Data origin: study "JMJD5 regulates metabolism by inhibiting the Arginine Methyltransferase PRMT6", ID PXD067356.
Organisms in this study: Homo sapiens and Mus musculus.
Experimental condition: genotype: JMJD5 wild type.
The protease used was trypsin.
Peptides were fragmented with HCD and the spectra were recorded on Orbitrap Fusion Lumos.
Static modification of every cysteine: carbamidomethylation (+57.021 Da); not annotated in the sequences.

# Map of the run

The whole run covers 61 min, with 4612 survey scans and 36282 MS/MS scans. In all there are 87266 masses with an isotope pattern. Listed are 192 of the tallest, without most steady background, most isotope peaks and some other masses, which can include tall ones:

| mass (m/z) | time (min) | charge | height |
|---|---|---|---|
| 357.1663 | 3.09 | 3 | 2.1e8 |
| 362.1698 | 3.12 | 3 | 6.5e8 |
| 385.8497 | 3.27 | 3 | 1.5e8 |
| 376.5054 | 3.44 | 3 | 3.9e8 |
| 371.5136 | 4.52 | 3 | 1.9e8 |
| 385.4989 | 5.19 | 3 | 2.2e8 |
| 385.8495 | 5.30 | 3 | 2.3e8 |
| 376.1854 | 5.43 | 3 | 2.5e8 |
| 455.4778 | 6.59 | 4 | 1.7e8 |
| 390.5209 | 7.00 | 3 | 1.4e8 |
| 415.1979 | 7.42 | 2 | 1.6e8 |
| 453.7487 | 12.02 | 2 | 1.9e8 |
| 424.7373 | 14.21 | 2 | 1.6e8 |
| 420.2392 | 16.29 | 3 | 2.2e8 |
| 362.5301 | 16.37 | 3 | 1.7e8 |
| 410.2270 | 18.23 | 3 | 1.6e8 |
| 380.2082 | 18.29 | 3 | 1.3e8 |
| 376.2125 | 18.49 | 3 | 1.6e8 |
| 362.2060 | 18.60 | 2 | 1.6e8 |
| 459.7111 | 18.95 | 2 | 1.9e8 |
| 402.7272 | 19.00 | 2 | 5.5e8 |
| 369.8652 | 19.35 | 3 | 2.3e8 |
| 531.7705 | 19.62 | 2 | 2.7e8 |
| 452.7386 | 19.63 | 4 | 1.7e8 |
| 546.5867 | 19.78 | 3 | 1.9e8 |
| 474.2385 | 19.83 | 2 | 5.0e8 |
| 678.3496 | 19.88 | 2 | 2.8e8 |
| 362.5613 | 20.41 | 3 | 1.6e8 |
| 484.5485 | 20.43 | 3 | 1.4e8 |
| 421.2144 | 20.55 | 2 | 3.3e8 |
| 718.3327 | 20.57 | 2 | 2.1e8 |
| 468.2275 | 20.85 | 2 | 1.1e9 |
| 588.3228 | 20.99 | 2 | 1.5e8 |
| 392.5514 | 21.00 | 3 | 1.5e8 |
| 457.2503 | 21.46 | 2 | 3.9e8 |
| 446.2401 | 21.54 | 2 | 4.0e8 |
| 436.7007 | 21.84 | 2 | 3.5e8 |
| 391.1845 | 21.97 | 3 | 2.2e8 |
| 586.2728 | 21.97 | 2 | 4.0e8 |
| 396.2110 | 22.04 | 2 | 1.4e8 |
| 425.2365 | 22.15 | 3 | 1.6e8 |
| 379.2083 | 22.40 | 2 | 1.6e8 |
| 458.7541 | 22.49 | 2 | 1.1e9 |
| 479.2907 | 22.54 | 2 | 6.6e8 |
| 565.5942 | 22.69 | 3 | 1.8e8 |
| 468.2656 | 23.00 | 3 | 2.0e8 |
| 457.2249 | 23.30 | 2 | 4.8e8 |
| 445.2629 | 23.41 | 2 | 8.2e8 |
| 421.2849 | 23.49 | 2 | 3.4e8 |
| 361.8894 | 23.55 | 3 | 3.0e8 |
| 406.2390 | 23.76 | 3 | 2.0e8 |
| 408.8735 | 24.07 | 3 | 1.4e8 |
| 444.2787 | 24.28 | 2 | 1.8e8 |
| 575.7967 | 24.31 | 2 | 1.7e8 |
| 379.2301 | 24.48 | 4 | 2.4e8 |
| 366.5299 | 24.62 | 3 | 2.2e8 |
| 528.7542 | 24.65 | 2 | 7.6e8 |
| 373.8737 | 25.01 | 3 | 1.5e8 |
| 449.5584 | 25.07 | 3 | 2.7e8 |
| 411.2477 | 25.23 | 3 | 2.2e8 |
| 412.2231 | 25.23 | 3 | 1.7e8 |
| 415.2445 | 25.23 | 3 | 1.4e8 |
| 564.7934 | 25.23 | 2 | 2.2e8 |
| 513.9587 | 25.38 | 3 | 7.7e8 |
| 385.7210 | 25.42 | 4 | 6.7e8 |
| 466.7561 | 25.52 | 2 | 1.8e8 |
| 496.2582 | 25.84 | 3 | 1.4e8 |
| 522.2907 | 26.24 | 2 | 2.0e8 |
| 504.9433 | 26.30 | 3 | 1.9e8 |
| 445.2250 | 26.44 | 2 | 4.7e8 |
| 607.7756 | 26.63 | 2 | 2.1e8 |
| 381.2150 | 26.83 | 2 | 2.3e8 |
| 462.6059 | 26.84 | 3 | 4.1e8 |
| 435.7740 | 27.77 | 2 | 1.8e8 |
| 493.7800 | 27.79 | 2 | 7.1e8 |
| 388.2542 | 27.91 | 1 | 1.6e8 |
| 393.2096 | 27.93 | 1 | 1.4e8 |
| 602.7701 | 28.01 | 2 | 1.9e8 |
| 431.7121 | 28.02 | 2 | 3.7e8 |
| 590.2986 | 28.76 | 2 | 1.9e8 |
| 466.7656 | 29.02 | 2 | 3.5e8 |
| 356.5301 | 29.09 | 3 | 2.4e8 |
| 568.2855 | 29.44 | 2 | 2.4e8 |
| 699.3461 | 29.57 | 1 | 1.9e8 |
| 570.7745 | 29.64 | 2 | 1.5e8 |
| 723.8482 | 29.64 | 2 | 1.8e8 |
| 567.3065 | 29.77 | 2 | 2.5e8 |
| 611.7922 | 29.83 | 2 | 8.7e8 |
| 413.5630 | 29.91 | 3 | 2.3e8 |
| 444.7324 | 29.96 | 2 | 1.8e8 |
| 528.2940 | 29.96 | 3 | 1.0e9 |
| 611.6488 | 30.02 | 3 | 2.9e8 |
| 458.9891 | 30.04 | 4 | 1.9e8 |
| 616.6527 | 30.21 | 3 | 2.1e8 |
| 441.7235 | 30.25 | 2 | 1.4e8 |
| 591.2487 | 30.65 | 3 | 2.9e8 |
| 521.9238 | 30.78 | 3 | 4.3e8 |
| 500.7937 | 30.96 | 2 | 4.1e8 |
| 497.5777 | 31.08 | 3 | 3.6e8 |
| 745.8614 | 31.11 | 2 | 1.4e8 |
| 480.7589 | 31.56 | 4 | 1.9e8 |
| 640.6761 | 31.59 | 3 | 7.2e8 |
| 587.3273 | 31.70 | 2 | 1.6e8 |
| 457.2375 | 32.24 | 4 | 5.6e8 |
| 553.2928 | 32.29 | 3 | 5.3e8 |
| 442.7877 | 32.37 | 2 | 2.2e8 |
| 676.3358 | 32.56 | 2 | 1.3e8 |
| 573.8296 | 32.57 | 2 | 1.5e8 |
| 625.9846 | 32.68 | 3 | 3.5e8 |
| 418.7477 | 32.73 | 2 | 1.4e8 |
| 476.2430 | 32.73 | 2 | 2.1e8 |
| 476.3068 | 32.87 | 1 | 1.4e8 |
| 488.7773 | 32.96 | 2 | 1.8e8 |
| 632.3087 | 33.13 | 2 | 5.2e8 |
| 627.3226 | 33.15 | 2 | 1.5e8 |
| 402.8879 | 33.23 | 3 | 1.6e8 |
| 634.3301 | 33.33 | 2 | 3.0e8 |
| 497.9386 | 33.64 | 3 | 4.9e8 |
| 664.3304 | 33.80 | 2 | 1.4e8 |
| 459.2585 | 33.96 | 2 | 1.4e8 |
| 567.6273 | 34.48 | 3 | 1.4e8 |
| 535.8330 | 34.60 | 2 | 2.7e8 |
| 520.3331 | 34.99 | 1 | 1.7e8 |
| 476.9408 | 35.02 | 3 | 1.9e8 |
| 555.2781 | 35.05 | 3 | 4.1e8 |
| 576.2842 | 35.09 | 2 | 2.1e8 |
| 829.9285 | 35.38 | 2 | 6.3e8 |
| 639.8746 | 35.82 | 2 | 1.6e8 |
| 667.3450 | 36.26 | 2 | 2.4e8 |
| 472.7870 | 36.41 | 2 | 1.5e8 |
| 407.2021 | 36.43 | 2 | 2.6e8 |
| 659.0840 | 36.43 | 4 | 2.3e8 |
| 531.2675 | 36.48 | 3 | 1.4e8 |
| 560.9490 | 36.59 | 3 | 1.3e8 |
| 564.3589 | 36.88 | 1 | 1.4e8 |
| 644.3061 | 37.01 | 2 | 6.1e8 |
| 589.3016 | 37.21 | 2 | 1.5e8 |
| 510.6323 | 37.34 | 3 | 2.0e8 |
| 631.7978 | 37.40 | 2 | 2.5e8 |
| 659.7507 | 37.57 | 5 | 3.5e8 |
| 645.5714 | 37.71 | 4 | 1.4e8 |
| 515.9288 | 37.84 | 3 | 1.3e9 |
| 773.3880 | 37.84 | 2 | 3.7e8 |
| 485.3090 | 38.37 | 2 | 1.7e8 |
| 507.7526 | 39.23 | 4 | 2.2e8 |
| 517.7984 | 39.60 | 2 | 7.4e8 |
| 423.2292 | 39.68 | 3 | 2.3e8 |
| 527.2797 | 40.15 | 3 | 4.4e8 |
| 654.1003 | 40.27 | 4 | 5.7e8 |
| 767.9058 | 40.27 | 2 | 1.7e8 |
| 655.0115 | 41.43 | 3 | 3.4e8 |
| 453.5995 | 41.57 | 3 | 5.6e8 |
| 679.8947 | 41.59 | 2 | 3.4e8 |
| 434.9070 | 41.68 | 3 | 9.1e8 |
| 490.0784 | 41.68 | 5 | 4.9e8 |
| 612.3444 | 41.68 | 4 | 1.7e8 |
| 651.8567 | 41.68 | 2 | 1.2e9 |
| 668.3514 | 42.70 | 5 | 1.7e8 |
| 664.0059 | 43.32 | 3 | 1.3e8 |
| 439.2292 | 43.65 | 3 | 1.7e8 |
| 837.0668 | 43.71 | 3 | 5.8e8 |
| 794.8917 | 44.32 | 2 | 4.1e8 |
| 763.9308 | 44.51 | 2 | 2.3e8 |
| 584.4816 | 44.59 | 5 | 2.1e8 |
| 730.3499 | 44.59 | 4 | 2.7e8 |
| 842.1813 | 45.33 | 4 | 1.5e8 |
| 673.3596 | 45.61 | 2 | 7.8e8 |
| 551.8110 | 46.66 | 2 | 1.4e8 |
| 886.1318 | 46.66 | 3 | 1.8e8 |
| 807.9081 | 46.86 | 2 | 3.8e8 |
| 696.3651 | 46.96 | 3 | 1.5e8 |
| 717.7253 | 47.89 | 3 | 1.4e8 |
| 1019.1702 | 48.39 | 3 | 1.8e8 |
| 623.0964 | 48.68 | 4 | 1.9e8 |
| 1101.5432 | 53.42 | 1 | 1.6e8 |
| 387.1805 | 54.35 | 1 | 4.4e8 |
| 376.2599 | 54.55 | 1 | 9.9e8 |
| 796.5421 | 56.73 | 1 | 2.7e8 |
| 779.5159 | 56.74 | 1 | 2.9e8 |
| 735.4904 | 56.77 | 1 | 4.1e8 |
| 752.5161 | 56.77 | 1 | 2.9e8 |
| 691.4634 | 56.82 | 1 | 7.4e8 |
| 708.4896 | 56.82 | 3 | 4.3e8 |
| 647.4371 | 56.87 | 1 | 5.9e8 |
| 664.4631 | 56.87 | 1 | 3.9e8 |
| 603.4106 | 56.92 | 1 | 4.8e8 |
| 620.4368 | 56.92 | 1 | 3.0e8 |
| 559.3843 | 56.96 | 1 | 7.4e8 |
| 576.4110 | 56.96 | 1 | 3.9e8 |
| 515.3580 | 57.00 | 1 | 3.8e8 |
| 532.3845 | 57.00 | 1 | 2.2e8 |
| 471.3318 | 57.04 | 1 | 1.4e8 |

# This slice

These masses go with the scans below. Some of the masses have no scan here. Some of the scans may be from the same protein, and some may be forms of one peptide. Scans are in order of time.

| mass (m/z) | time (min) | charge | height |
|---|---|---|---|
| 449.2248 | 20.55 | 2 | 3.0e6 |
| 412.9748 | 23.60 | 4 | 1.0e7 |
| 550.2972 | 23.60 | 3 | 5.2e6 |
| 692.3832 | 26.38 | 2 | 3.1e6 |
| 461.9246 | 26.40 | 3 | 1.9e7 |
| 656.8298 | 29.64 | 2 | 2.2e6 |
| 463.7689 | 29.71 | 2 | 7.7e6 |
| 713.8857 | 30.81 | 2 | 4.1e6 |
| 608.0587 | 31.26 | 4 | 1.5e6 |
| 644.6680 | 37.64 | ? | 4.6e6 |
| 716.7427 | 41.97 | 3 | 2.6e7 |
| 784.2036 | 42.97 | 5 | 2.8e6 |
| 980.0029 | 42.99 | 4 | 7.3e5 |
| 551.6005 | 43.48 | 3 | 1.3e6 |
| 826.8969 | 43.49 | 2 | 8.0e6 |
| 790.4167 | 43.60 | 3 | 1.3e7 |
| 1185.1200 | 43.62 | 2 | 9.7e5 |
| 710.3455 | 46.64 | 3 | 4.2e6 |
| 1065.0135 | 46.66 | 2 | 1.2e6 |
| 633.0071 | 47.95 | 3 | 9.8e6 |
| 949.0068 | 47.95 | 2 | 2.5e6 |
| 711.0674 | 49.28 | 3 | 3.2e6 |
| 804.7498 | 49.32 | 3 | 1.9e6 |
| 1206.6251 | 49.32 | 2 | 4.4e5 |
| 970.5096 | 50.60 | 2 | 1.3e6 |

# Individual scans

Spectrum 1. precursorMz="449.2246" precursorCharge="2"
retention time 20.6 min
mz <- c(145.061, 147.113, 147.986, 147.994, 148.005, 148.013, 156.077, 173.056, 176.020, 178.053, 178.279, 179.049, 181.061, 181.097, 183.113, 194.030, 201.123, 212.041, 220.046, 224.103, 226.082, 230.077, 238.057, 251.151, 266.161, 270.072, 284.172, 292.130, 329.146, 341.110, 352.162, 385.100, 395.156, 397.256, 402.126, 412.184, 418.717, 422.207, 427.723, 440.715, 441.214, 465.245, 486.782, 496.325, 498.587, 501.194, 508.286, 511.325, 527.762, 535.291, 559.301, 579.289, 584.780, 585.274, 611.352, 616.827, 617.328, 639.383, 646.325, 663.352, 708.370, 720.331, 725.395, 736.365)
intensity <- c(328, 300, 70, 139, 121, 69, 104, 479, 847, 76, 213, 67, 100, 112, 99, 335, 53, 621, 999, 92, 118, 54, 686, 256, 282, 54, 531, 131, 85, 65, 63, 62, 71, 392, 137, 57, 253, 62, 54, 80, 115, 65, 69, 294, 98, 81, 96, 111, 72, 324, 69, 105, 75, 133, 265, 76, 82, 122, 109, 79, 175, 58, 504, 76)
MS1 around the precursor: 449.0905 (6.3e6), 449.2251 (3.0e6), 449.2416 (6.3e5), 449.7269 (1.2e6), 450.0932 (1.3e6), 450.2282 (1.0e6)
Best match: (carb)-ENDVLHK 0.90
Peaks accounted for: 147.11 y1, 284.17 y2, 397.26 y3, 496.33 y4, 611.35 y5, 725.40 y6, 173.06 b1, 402.13 b3, 501.19 b4, 266.16 y2-18, 708.37 y6-17, 270.07 b2-17, 385.10 b3-17, 145.06 a1, 440.72 p-17^2, 329.15 internal NDV, 465.25 internal DVLH

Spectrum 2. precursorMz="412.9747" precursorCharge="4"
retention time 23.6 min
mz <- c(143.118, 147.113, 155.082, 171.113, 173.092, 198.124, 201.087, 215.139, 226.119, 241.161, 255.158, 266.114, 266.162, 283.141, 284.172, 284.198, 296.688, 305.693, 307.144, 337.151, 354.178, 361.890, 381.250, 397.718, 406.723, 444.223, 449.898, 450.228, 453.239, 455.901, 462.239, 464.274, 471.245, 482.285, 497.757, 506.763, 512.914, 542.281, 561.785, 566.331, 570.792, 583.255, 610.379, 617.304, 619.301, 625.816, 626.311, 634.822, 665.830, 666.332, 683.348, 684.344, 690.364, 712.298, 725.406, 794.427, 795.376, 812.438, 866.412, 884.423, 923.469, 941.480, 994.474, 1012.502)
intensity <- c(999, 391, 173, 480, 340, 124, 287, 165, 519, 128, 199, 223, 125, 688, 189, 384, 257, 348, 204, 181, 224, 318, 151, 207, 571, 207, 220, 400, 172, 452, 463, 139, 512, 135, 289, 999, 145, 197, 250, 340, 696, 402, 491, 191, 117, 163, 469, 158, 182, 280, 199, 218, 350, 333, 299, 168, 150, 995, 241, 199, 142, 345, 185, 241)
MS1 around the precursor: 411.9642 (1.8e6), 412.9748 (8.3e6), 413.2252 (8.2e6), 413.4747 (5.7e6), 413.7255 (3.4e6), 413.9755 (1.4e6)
Best match: AVIPQGAAESDGRIHK 0.99
Peaks accounted for: 147.11 y1, 284.17 y2, 610.38 y5, 305.69 y5^2, 725.41 y6, 812.44 y7, 406.72 y7^2, 941.48 y8, 471.25 y8^2, 506.76 y9^2, 542.28 y10^2, 570.79 y11^2, 634.82 y12^2, 455.90 y13^3, 171.11 b2, 284.20 b3, 381.25 b4, 566.33 b6, 266.16 y2-18, 794.43 y7-18, 397.72 y7-18^2, 923.47 y8-18, 462.24 y8-18^2, 497.76 y9-18^2, 561.79 y11-18^2, 625.82 y12-18^2, 626.31 y12-17^2, 143.12 a2, 173.09 internal AE-28, 198.12 internal PQ-28, 201.09 internal AE, 226.12 internal PQ, 283.14 internal PQG, 354.18 internal PQGA, 464.27 internal GRIH

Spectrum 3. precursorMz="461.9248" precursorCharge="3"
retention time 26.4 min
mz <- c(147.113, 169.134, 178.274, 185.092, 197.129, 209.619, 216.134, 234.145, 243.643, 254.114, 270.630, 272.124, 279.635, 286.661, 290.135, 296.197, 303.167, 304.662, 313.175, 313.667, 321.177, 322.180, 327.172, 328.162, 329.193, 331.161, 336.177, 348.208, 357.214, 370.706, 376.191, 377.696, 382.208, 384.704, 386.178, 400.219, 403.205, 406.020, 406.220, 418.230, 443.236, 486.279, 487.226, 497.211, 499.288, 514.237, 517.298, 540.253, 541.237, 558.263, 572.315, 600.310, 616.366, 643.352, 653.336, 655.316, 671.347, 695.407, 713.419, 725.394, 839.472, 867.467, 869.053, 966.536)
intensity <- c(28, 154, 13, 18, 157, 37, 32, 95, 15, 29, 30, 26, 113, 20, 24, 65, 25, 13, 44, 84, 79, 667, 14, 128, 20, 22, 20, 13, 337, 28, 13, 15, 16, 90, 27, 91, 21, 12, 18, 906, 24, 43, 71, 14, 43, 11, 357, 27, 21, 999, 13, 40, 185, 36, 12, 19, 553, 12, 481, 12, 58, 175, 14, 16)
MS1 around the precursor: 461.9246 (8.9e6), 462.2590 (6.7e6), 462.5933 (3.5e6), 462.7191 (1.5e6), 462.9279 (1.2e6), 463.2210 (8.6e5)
Best match: ATRNDLPVVPSSK 0.99
Peaks accounted for: 147.11 y1, 234.15 y2, 321.18 y3, 418.23 y4, 209.62 y4^2, 517.30 y5, 616.37 y6, 713.42 y7, 357.21 y7^2, 329.19 b3, 443.24 b4, 558.26 b5, 279.64 b5^2, 671.35 b6, 336.18 b6^2, 384.70 b7^2, 867.47 b8, 966.54 b9, 216.13 y2-18, 303.17 y3-18, 400.22 y4-18, 499.29 y5-18, 695.41 y7-18, 348.21 y7-18^2, 540.25 b5-18, 541.24 b5-17, 270.63 b5-18^2, 653.34 b6-18, 327.17 b6-18^2, 376.19 b7-17^2, 643.35 a6, 839.47 a8, 169.13 internal PV-28, 185.09 internal PS, 197.13 internal PV, 254.11 internal PSS-18, 272.12 internal PSS, 296.20 internal PVV, 386.18 internal RND, 487.23 internal TRND

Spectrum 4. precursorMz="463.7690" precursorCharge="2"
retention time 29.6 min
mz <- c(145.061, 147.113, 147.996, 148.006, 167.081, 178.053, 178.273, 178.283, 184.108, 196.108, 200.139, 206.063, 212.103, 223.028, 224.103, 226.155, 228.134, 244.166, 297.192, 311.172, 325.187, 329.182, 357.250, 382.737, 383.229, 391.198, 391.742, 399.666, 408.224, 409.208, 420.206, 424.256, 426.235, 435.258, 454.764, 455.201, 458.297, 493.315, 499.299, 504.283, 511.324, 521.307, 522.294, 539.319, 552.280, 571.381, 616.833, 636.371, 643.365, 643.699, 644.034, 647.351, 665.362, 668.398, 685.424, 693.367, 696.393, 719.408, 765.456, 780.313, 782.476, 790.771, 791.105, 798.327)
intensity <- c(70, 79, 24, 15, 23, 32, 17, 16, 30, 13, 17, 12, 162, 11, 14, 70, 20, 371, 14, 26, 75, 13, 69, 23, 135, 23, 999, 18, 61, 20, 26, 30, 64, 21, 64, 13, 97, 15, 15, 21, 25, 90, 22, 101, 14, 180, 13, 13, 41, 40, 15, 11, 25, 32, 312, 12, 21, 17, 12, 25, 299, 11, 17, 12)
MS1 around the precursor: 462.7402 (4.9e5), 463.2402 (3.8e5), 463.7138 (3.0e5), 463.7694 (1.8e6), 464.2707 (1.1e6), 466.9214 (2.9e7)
Best match: GSPNLTLPK 0.99
Peaks accounted for: 147.11 y1, 244.17 y2, 357.25 y3, 458.30 y4, 571.38 y5, 685.42 y6, 782.48 y7, 391.74 y7^2, 435.26 y8^2, 145.06 b2, 226.16 y2-18, 668.40 y6-17, 765.46 y7-17, 382.74 y7-18^2, 383.23 y7-17^2, 224.10 b3-18, 552.28 b6-18, 665.36 b7-18, 454.76 p-18^2, 184.11 internal PN-28, 200.14 internal NL-28, 212.10 internal PN, 228.13 internal NL, 311.17 internal NLT-18, 325.19 internal PNL, 329.18 internal NLT, 426.24 internal PNLT, 539.32 internal PNLTL, 636.37 internal PNLTLP

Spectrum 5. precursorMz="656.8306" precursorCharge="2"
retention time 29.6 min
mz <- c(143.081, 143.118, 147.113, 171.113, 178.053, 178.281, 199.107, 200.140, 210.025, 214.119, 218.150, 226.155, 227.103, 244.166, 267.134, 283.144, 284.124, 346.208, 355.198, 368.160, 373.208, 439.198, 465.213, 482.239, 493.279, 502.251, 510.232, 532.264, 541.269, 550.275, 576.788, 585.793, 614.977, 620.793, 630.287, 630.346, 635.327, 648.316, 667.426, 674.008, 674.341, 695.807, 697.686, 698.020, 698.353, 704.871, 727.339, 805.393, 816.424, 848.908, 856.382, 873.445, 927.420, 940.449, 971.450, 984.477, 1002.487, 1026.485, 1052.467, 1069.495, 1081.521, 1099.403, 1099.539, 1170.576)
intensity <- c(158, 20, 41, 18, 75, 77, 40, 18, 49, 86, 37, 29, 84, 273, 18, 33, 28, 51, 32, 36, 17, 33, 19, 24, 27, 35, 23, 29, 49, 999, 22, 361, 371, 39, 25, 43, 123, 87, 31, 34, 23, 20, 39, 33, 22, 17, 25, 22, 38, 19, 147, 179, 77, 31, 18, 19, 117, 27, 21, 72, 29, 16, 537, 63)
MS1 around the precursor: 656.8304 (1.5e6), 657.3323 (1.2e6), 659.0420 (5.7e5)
Best match: (carb)-VAPEGWKEEPK 0.85; or other 0.15
Peaks accounted for: 147.11 y1, 244.17 y2, 373.21 y3, 502.25 y4, 630.35 y5, 816.42 y6, 873.45 y7, 1002.49 y8, 1099.54 y9, 550.28 y9^2, 1170.58 y10, 585.79 y10^2, 143.08 b1, 214.12 b2, 940.45 b8, 1069.50 b9, 226.16 y2-18, 355.20 y3-18, 984.48 y8-18, 1081.52 y9-18, 541.27 y9-18^2, 576.79 y10-18^2, 1052.47 b9-17, 648.32 p-17^2, 199.11 internal PE-28, 227.10 internal PE, 284.12 internal PEG, 727.34 internal PEGWKE

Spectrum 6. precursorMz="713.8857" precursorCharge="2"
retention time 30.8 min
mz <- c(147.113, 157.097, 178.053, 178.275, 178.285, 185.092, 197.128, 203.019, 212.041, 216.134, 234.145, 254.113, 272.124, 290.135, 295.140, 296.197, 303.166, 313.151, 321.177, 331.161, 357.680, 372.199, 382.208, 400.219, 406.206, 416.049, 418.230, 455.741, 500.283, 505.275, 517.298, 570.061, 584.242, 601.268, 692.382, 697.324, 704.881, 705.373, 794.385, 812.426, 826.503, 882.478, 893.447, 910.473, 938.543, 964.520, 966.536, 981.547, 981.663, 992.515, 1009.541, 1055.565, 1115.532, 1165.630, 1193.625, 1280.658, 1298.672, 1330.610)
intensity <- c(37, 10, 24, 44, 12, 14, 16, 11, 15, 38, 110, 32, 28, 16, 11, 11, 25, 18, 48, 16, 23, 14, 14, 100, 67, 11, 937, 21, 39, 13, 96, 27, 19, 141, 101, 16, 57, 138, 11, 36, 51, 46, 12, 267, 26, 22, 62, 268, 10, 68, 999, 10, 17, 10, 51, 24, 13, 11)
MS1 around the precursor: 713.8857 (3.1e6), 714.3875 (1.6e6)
Compared with scan 3, this peptide measures about 43.00 Da heavier. Shared peaks include that scan's y1, y2, y3, y4 and y5. Moved by the same mass, divided by the ion's charge: scan 3's b3 to 372.20, b5 to 601.27, b6^2 to 357.68, b7^2 to 406.21, b8 to 910.47.
Best match: (carb)-ATRNDLPVVPSSK 0.75; or other 0.25
Peaks accounted for: 147.11 y1, 234.15 y2, 321.18 y3, 418.23 y4, 517.30 y5, 826.50 y8, 1055.57 y10, 372.20 b3, 601.27 b5, 357.68 b6^2, 406.21 b7^2, 910.47 b8, 455.74 b8^2, 1009.54 b9, 505.28 b9^2, 1193.63 b11, 1280.66 b12, 216.13 y2-18, 303.17 y3-18, 400.22 y4-18, 584.24 b5-17, 697.32 b6-17, 794.39 b7-17, 893.45 b8-17, 992.52 b9-17, 882.48 a8, 981.55 a9, 1165.63 a11, 704.88 p-18^2, 705.37 p-17^2, 157.10 internal PS-28, 185.09 internal PS, 197.13 internal PV, 254.11 internal PSS-18, 272.12 internal PSS, 296.20 internal PVV

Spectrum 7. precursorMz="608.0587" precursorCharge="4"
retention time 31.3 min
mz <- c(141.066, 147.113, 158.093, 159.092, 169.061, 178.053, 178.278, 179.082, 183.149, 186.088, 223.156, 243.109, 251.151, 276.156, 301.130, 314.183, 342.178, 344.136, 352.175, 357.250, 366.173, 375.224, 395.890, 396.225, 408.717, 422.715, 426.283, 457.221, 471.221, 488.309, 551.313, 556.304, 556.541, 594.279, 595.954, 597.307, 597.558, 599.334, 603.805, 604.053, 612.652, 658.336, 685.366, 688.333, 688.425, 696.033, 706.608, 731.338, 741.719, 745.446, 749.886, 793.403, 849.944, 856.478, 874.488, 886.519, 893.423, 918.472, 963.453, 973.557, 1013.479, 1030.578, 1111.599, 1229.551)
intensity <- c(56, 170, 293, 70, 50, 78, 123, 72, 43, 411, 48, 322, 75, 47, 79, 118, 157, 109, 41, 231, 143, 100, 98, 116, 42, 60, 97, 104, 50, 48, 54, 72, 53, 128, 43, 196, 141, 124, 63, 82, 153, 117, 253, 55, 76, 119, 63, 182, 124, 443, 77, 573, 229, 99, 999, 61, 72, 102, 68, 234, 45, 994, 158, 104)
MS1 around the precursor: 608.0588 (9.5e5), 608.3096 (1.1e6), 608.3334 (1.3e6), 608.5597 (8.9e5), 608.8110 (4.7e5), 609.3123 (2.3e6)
Best match: (carb)-YHIHHISEPTRQENWTPLK 0.80; or other 0.20
Peaks accounted for: 147.11 y1, 357.25 y3, 685.37 y11^2, 749.89 y12^2, 793.40 y13^2, 849.94 y14^2, 918.47 y15^2, 612.65 y15^3, 658.34 y16^3, 696.03 y17^3, 741.72 y18^3, 556.54 y18^4, 344.14 b2, 457.22 b3, 594.28 b4, 731.34 b5, 366.17 b5^2, 422.72 b6^2, 893.42 b14^2, 595.95 b14^3, 314.18 y5-17^2, 179.08 a1, 603.81 p-17^4, 159.09 imm. W, 604.05 p-17^4 13C

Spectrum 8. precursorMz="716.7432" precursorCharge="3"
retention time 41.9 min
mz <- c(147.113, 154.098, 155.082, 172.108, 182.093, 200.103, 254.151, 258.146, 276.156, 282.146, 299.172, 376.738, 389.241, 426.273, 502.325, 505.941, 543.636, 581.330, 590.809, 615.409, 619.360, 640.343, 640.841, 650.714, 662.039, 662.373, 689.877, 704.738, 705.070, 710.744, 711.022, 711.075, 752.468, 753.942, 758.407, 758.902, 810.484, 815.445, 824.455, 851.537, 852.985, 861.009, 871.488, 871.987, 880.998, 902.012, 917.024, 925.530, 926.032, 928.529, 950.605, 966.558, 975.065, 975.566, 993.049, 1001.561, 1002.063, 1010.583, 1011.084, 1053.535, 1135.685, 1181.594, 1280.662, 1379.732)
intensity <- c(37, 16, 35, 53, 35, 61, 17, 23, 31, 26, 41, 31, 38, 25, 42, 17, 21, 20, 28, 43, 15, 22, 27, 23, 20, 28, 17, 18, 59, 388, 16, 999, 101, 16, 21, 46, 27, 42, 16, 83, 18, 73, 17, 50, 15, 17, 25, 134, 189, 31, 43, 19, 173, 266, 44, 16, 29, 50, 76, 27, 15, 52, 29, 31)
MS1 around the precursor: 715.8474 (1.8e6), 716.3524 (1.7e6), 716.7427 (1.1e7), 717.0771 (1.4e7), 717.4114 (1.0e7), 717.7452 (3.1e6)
Best match: QAVETLRNTGQVVHLLLEK 0.99
Peaks accounted for: 147.11 y1, 276.16 y2, 389.24 y3, 502.33 y4, 615.41 y5, 752.47 y6, 376.74 y6^2, 851.54 y7, 426.27 y7^2, 950.61 y8, 1135.69 y10, 753.94 y13^2, 810.48 y14^2, 861.01 y15^2, 925.53 y16^2, 975.07 y17^2, 1010.58 y18^2, 200.10 b2, 299.17 b3, 1001.56 b18^2, 258.15 y2-18, 917.02 y16-17^2, 966.56 y17-17^2, 1002.06 y18-17^2, 182.09 b2-18, 282.15 b3-17, 1053.54 b10-17, 1181.59 b11-17, 590.81 b11-18^2, 1280.66 b12-17, 640.34 b12-18^2, 640.84 b12-17^2, 1379.73 b13-17, 689.88 b13-18^2, 758.41 b14-18^2, 758.90 b14-17^2, 815.45 b15-17^2, 871.49 b16-18^2, 871.99 b16-17^2, 928.53 b17-17^2, 993.05 b18-17^2, 172.11 a2, 710.74 p-18^3, 711.08 p-17^3, 926.03 y16^2 13C, 975.57 y17^2 13C, 1011.08 y18^2 13C

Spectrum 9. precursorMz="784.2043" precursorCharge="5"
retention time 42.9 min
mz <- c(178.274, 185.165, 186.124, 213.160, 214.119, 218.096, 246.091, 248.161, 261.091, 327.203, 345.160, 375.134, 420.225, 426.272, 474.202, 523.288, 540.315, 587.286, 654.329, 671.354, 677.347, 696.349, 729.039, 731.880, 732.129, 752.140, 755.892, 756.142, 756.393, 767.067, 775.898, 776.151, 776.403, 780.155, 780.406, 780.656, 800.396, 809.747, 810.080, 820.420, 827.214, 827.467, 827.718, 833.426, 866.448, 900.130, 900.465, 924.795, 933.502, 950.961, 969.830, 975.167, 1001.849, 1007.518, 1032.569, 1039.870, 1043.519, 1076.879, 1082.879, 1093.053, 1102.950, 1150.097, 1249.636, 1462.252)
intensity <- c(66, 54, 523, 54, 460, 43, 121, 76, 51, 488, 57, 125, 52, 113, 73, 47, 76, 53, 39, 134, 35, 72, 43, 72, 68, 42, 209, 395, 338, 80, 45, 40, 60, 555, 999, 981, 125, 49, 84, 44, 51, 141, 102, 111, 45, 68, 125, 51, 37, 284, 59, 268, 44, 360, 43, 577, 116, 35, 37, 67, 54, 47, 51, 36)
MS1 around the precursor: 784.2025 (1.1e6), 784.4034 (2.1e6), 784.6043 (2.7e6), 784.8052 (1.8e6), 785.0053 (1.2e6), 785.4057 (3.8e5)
Best match: NVIVNMEPPPQTVAELVGKPSHQMSRSDAESLAGVTK 0.90
Peaks accounted for: 248.16 y2, 950.96 y18^2, 1043.52 y20^2, 1093.05 y21^2, 729.04 y21^3, 809.75 y23^3, 1249.64 y24^2, 833.43 y24^3, 900.13 y26^3, 1462.25 y28^2, 975.17 y28^3, 1007.52 y29^3, 1039.87 y30^3, 1082.88 y31^3, 214.12 b2, 327.20 b3, 426.27 b4, 540.32 b5, 671.35 b6, 800.40 b7, 866.45 b24^3, 523.29 b5-17, 654.33 b6-17, 186.12 a2, 185.17 internal VI-28, 213.16 internal VI, 218.10 internal NM-28, 246.09 internal NM, 261.09 internal ME, 345.16 internal VNM, 375.13 internal NME, 420.23 internal PPPQ, 474.20 internal VNME, 810.08 y23^3 13C, 900.47 y26^3 13C

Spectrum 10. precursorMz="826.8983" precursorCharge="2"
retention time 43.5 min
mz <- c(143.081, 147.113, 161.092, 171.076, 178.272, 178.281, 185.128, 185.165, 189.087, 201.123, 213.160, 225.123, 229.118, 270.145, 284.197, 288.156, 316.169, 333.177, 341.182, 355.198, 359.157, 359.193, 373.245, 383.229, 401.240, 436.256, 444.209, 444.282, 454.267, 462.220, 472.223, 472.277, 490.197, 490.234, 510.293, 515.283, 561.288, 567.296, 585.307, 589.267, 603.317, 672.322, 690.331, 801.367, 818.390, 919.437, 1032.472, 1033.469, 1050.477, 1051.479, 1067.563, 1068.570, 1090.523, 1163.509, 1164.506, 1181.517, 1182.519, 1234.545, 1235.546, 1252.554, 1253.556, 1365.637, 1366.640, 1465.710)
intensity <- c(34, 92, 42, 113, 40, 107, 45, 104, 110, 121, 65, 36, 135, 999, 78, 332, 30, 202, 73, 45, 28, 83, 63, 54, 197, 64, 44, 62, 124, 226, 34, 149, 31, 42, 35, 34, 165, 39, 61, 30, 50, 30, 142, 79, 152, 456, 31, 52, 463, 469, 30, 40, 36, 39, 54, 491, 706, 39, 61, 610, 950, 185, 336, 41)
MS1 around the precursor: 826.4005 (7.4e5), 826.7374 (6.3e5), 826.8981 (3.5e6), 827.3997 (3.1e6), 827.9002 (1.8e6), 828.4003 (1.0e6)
Best match: STVIAMMTQEVEGEK 0.99
Peaks accounted for: 147.11 y1, 333.18 y3, 462.22 y4, 561.29 y5, 690.33 y6, 818.39 y7, 919.44 y8, 1050.48 y9, 1181.52 y10, 1252.55 y11, 1365.64 y12, 189.09 b2, 288.16 b3, 401.24 b4, 472.28 b5, 603.32 b6, 444.21 y4-18, 672.32 y6-18, 801.37 y7-17, 1032.47 y9-18, 1163.51 y10-18, 1234.55 y11-18, 171.08 b2-18, 270.15 b3-18, 383.23 b4-18, 454.27 b5-18, 585.31 b6-18, 161.09 a2, 373.25 a4, 444.28 a5, 185.13 internal IA, 185.17 internal VI-28, 201.12 internal TV, 213.16 internal VI, 229.12 internal EV, 284.20 internal VIA, 316.17 internal IAM, 359.16 internal TQE, 490.20 internal MTQE, 1051.48 y9 13C, 1164.51 y10-18 13C, 1182.52 y10 13C

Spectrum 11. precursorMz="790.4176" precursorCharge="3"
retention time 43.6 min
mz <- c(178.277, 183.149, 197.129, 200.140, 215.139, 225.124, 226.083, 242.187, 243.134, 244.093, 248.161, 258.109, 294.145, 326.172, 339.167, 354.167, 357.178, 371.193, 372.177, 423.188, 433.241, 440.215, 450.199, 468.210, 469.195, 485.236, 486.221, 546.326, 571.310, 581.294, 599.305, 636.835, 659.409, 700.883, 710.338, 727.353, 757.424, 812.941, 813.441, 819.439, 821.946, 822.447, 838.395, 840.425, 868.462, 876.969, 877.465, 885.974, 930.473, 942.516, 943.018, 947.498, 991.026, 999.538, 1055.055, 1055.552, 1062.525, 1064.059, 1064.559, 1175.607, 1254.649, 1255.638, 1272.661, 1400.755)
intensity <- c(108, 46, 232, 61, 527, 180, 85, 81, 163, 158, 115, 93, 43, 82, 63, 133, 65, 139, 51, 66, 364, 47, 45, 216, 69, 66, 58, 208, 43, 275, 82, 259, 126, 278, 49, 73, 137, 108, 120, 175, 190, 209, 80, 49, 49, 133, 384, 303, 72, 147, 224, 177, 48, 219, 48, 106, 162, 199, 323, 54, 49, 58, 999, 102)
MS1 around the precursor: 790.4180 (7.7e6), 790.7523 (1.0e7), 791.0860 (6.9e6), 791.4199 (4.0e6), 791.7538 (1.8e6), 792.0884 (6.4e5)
Best match: ELENLQELKPLDQCLIGQTK 0.99
Peaks accounted for: 248.16 y2, 433.24 y4, 546.33 y5, 659.41 y6, 819.44 y7, 947.50 y8, 1062.53 y9, 1175.61 y10, 1272.66 y11, 636.84 y11^2, 1400.76 y12, 700.88 y12^2, 757.42 y13^2, 821.95 y14^2, 885.97 y15^2, 942.52 y16^2, 999.54 y17^2, 1064.06 y18^2, 243.13 b2, 372.18 b3, 486.22 b4, 599.31 b5, 930.47 y8-17, 1254.65 y11-18, 1255.64 y11-17, 812.94 y14-18^2, 876.97 y15-18^2, 877.47 y15-17^2, 991.03 y17-17^2, 1055.06 y18-18^2, 1055.55 y18-17^2, 225.12 b2-18, 354.17 b3-18, 468.21 b4-18, 469.20 b4-17, 581.29 b5-18, 710.34 b6-17, 838.40 b7-18, 215.14 a2, 571.31 a5, 226.08 internal EN-18, 242.19 internal LK, 244.09 internal EN, 258.11 internal QE, 326.17 internal PLD, 339.17 internal LEN-18, 357.18 internal LEN, 371.19 internal LQE, 485.24 internal ENLQ, 813.44 y14-18^2 13C, 822.45 y14^2 13C, 943.02 y16^2 13C, 1064.56 y18^2 13C

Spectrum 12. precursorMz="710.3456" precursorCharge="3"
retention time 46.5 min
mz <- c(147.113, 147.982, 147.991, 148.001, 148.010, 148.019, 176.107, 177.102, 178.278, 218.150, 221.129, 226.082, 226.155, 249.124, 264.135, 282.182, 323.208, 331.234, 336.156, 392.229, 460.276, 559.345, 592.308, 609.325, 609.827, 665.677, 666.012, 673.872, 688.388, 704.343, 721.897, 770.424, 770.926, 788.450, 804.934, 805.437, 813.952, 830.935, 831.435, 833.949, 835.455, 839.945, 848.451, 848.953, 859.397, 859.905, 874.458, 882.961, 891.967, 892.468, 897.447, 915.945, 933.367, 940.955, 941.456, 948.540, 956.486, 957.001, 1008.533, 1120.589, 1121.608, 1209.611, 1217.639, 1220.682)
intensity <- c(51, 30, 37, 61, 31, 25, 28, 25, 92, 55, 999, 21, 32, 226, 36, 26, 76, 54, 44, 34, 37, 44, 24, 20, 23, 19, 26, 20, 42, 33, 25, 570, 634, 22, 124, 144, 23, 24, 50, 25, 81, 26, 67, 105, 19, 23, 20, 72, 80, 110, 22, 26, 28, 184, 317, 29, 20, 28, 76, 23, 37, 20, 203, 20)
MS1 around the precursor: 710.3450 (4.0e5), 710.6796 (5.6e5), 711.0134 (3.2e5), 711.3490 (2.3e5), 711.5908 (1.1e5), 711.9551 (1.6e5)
Best match: TFSSS(ph)PPKPGDIFEVELAK 0.95
Peaks accounted for: 147.11 y1, 218.15 y2, 331.23 y3, 460.28 y4, 559.35 y5, 688.39 y6, 835.46 y7, 948.54 y8, 1120.59 y10, 1217.64 y11, 609.33 y11^2, 721.90 y13^2, 770.42 y14^2, 897.45 y16^2, 940.96 y17^2, 249.12 b2, 336.16 b3, 804.93 y15-98^2, 848.45 y16-98^2, 891.97 y17-98^2, 221.13 a2, 704.34 p-18^3, 226.16 internal PK, 323.21 internal PPK, 592.31 internal PPKPGD, 609.83 y11^2 13C, 770.93 y14^2 13C, 805.44 y15-98^2 13C, 848.95 y16-98^2 13C, 892.47 y17-98^2 13C, 941.46 y17^2 13C

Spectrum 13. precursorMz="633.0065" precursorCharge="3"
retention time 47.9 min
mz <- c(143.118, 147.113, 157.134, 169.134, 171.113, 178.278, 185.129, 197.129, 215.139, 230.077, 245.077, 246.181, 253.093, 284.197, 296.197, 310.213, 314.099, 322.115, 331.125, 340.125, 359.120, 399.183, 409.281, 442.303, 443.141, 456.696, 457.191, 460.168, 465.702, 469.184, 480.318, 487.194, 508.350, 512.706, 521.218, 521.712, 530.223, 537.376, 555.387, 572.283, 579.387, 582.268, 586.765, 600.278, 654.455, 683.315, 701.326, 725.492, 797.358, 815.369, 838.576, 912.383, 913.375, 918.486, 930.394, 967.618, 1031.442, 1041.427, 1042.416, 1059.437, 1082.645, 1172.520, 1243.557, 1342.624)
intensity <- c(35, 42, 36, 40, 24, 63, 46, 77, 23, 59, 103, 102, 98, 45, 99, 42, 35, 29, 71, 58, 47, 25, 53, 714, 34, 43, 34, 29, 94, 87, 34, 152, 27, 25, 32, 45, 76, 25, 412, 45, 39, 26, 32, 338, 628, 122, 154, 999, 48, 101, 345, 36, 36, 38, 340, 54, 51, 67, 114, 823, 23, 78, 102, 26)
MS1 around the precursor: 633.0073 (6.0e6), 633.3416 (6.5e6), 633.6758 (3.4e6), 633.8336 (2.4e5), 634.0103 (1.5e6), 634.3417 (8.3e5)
Best match: DHSFLTNDELAVLPVVK 0.98
Peaks accounted for: 147.11 y1, 246.18 y2, 442.30 y4, 555.39 y5, 654.46 y6, 725.49 y7, 838.58 y8, 967.62 y9, 1082.65 y10, 253.09 b2, 340.13 b3, 487.19 b4, 600.28 b5, 701.33 b6, 815.37 b7, 930.39 b8, 465.70 b8^2, 1059.44 b9, 530.22 b9^2, 1172.52 b10, 586.77 b10^2, 1243.56 b11, 1342.62 b12, 322.12 b3-18, 469.18 b4-18, 582.27 b5-18, 683.32 b6-18, 797.36 b7-18, 399.18 b7-18^2, 912.38 b8-18, 913.38 b8-17, 456.70 b8-18^2, 457.19 b8-17^2, 1041.43 b9-18, 1042.42 b9-17, 521.22 b9-18^2, 521.71 b9-17^2, 572.28 a5, 1031.44 a9, 143.12 internal AV-28, 157.13 internal LA-28, 169.13 internal PV-28, 171.11 internal AV, 185.13 internal LA, 197.13 internal PV, 215.14 internal LT, 230.08 internal ND, 245.08 internal DE, 284.20 internal LAV, 296.20 internal PVV, 310.21 internal VLP, 331.13 internal TND, 359.12 internal NDE, 409.28 internal VLPV, 460.17 internal TNDE

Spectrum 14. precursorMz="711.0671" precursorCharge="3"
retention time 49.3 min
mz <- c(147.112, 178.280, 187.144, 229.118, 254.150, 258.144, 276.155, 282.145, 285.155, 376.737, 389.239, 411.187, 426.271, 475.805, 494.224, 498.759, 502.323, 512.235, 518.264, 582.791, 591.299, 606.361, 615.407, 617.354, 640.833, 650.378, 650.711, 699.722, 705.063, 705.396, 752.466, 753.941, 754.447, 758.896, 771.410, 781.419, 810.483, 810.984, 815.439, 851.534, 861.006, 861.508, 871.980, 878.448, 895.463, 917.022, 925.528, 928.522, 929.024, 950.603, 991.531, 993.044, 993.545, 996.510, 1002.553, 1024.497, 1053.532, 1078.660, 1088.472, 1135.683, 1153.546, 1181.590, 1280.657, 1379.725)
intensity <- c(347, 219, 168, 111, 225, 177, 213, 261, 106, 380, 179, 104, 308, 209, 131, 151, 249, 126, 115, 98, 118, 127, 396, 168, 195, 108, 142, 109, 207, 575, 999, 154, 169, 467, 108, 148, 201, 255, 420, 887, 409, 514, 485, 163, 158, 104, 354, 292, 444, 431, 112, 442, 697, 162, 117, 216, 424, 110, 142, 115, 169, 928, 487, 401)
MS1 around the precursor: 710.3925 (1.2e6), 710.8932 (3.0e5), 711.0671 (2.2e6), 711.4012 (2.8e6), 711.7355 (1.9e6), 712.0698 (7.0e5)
Relative to scan 8, the neutral mass is about 17.03 Da lighter. Recurring here: scan 8's y7, y7^2, y8, y10, y13^2, y14^2, y15^2 and y16^2. Shifted by that mass, divided by the ion's charge: scan 8's b3 to 282.15, b18^2 to 993.04.
Best match: (pyro)-QAVETLRNTGQVVHLLLEK 0.99
Peaks accounted for: 147.11 y1, 276.16 y2, 389.24 y3, 502.32 y4, 615.41 y5, 752.47 y6, 376.74 y6^2, 851.53 y7, 426.27 y7^2, 950.60 y8, 475.81 y8^2, 1078.66 y9, 1135.68 y10, 753.94 y13^2, 810.48 y14^2, 861.01 y15^2, 925.53 y16^2, 617.35 y16^3, 650.38 y17^3, 282.15 b3, 411.19 b4, 512.24 b5, 781.42 b7, 895.46 b8, 996.51 b9, 498.76 b9^2, 1053.53 b10, 1181.59 b11, 591.30 b11^2, 1280.66 b12, 640.83 b12^2, 1379.73 b13, 758.90 b14^2, 815.44 b15^2, 871.98 b16^2, 928.52 b17^2, 993.04 b18^2, 258.14 y2-18, 917.02 y16-17^2, 494.22 b5-18, 518.26 b10-18^2, 582.79 b11-17^2, 254.15 a3, 705.06 p-18^3, 705.40 p-17^3, 229.12 internal VE, 285.16 internal GQV, 650.71 y17^3 13C, 754.45 y13^2 13C, 810.98 y14^2 13C, 861.51 y15^2 13C, 929.02 b17^2 13C, 993.55 b18^2 13C

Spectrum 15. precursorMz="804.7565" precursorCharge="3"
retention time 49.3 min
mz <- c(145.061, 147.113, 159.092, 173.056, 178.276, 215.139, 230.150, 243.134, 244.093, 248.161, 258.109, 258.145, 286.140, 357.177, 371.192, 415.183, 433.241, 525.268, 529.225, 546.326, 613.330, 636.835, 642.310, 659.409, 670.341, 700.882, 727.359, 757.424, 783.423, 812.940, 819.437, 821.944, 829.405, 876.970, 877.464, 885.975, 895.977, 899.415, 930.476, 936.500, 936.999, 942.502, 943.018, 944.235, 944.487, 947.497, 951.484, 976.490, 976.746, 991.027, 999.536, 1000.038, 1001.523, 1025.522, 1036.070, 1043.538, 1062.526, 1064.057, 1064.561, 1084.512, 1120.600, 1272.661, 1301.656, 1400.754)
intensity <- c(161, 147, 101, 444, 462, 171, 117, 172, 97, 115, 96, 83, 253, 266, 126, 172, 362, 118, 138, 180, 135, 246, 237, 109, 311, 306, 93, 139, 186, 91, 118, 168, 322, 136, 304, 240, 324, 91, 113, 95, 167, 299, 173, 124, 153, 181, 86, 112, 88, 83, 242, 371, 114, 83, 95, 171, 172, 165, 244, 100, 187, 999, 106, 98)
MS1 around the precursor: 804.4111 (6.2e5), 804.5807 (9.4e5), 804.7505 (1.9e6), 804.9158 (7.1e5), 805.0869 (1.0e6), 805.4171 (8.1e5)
Relative to scan 11, this peptide measures about 43.02 Da heavier. Recurring here: that scan's y11^2, y12, y12^2, y13^2, y14^2, y15^2, y17^2 and y18^2. Moved by the same mass: scan 11's b3 to 415.18, b4 to 529.23, b5 to 642.31.
Best match: (carb)-ELENLQELKPLDQCLIGQTK 0.90
Peaks accounted for: 147.11 y1, 248.16 y2, 433.24 y4, 546.33 y5, 659.41 y6, 819.44 y7, 947.50 y8, 1062.53 y9, 1272.66 y11, 636.84 y11^2, 1400.75 y12, 700.88 y12^2, 757.42 y13^2, 821.94 y14^2, 885.98 y15^2, 999.54 y17^2, 1064.06 y18^2, 1120.60 y19^2, 173.06 b1, 286.14 b2, 415.18 b3, 529.23 b4, 642.31 b5, 899.42 b7, 230.15 y2-18, 930.48 y8-17, 812.94 y14-18^2, 876.97 y15-18^2, 877.46 y15-17^2, 991.03 y17-17^2, 145.06 a1, 258.15 a2, 215.14 internal LE-28, 243.13 internal LE, 244.09 internal EN, 258.11 internal QE, 357.18 internal LEN, 371.19 internal LQE, 1000.04 y17^2 13C, 1064.56 y18^2 13C

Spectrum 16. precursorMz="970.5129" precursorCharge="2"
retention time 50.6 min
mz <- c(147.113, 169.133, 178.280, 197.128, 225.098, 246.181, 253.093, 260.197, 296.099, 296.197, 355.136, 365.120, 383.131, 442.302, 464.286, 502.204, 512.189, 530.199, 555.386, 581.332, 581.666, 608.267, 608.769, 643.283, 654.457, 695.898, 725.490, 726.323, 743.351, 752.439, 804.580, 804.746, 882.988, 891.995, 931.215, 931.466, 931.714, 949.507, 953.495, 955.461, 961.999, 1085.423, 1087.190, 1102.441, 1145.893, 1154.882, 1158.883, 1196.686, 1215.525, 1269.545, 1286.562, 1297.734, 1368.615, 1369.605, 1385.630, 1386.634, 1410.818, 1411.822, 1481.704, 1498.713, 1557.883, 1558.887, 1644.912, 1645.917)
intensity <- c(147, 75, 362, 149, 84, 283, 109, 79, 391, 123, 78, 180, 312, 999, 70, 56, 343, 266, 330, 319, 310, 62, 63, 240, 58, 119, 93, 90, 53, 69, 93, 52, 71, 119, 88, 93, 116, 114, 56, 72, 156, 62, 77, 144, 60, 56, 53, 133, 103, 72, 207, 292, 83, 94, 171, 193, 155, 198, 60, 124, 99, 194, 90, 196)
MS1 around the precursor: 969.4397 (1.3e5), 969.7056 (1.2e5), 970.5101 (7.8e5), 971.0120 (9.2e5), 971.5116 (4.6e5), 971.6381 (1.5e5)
Against scan 13, this peptide measures about 43.01 Da heavier. Shared peaks include that scan's y1, y2, y4, y5, y6 and y7. Shifted by that mass: that scan's b2 to 296.10, b3 to 383.13, b4 to 530.20, b5 to 643.28, b9 to 1102.44.
Best match: (carb)-DHSFLTNDELAVLPVVK 0.80; or other 0.20
Peaks accounted for: 147.11 y1, 246.18 y2, 442.30 y4, 555.39 y5, 654.46 y6, 725.49 y7, 1196.69 y11, 1297.73 y12, 1410.82 y13, 1557.88 y14, 1644.91 y15, 296.10 b2, 383.13 b3, 530.20 b4, 643.28 b5, 1102.44 b9, 1215.53 b10, 608.27 b10^2, 1286.56 b11, 1385.63 b12, 1498.71 b13, 365.12 b3-18, 512.19 b4-18, 726.32 b6-18, 1085.42 b9-17, 1269.55 b11-17, 1368.62 b12-17, 355.14 a3, 502.20 a4, 962.00 p-17^2, 169.13 internal PV-28, 197.13 internal PV, 225.10 internal HS, 296.20 internal PVV, 608.77 b10^2 13C, 1386.63 b12 13C, 1411.82 y13 13C

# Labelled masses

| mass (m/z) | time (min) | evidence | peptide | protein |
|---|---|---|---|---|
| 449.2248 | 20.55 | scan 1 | (carb)-ENDVLHK | PTPN13 |
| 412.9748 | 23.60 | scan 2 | AVIPQGAAESDGRIHK | PTPN13 |
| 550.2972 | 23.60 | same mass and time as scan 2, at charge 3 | AVIPQGAAESDGRIHK | PTPN13 |
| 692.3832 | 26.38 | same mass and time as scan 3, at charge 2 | ATRNDLPVVPSSK | PTPN13 |
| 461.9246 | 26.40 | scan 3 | ATRNDLPVVPSSK | PTPN13 |
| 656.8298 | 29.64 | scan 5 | (carb)-VAPEGWKEEPK | PTPN13 |
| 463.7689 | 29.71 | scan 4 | GSPNLTLPK | PTPN13 |
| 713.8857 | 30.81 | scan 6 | (carb)-ATRNDLPVVPSSK (uncertain) | PTPN13, if the peptide is right |
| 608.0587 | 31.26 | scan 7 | (carb)-YHIHHISEPTRQENWTPLK (uncertain) | PTPN13, if the peptide is right |
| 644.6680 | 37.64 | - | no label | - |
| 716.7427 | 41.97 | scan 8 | QAVETLRNTGQVVHLLLEK | PTPN13 |
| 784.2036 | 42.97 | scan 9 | NVIVNMEPPPQTVAELVGKPSHQMSRSDAESLAGVTK | PTPN13 |
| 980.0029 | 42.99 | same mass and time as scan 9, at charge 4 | NVIVNMEPPPQTVAELVGKPSHQMSRSDAESLAGVTK | PTPN13 |
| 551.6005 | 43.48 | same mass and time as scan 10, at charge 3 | STVIAMMTQEVEGEK | PTPN13 |
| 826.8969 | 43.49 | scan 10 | STVIAMMTQEVEGEK | PTPN13 |
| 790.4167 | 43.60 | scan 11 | ELENLQELKPLDQCLIGQTK | PTPN13 |
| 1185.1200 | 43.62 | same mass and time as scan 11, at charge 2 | ELENLQELKPLDQCLIGQTK | PTPN13 |
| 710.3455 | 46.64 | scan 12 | TFSSS(ph)PPKPGDIFEVELAK | PTPN13 |
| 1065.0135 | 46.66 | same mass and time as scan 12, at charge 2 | TFSSS(ph)PPKPGDIFEVELAK | PTPN13 |
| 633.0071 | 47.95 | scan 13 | DHSFLTNDELAVLPVVK | PTPN13 |
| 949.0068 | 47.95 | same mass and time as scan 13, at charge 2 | DHSFLTNDELAVLPVVK | PTPN13 |
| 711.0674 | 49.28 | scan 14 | (pyro)-QAVETLRNTGQVVHLLLEK | PTPN13 |
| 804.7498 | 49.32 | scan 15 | (carb)-ELENLQELKPLDQCLIGQTK | PTPN13 |
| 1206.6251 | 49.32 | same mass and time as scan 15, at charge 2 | (carb)-ELENLQELKPLDQCLIGQTK | PTPN13 |
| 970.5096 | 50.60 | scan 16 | (carb)-DHSFLTNDELAVLPVVK (uncertain) | PTPN13, if the peptide is right |

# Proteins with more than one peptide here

- Scans 1, 2, 3, 4, 5, 8, 9, 10, 11, 12, 13, 14 and 15: 11 peptides of Tyrosine-protein phosphatase non-receptor type 13 (PTPN13, Q12923). These scans cover residues 635-645, 984-1020, 1073-1079, 1355-1373, 1399-1414, 1433-1451, 1962-1974, 2031-2039, 2169-2185, 2216-2235 and 2302-2316 of its 2485 residues. Scans 6, 7 and 16 may belong here too.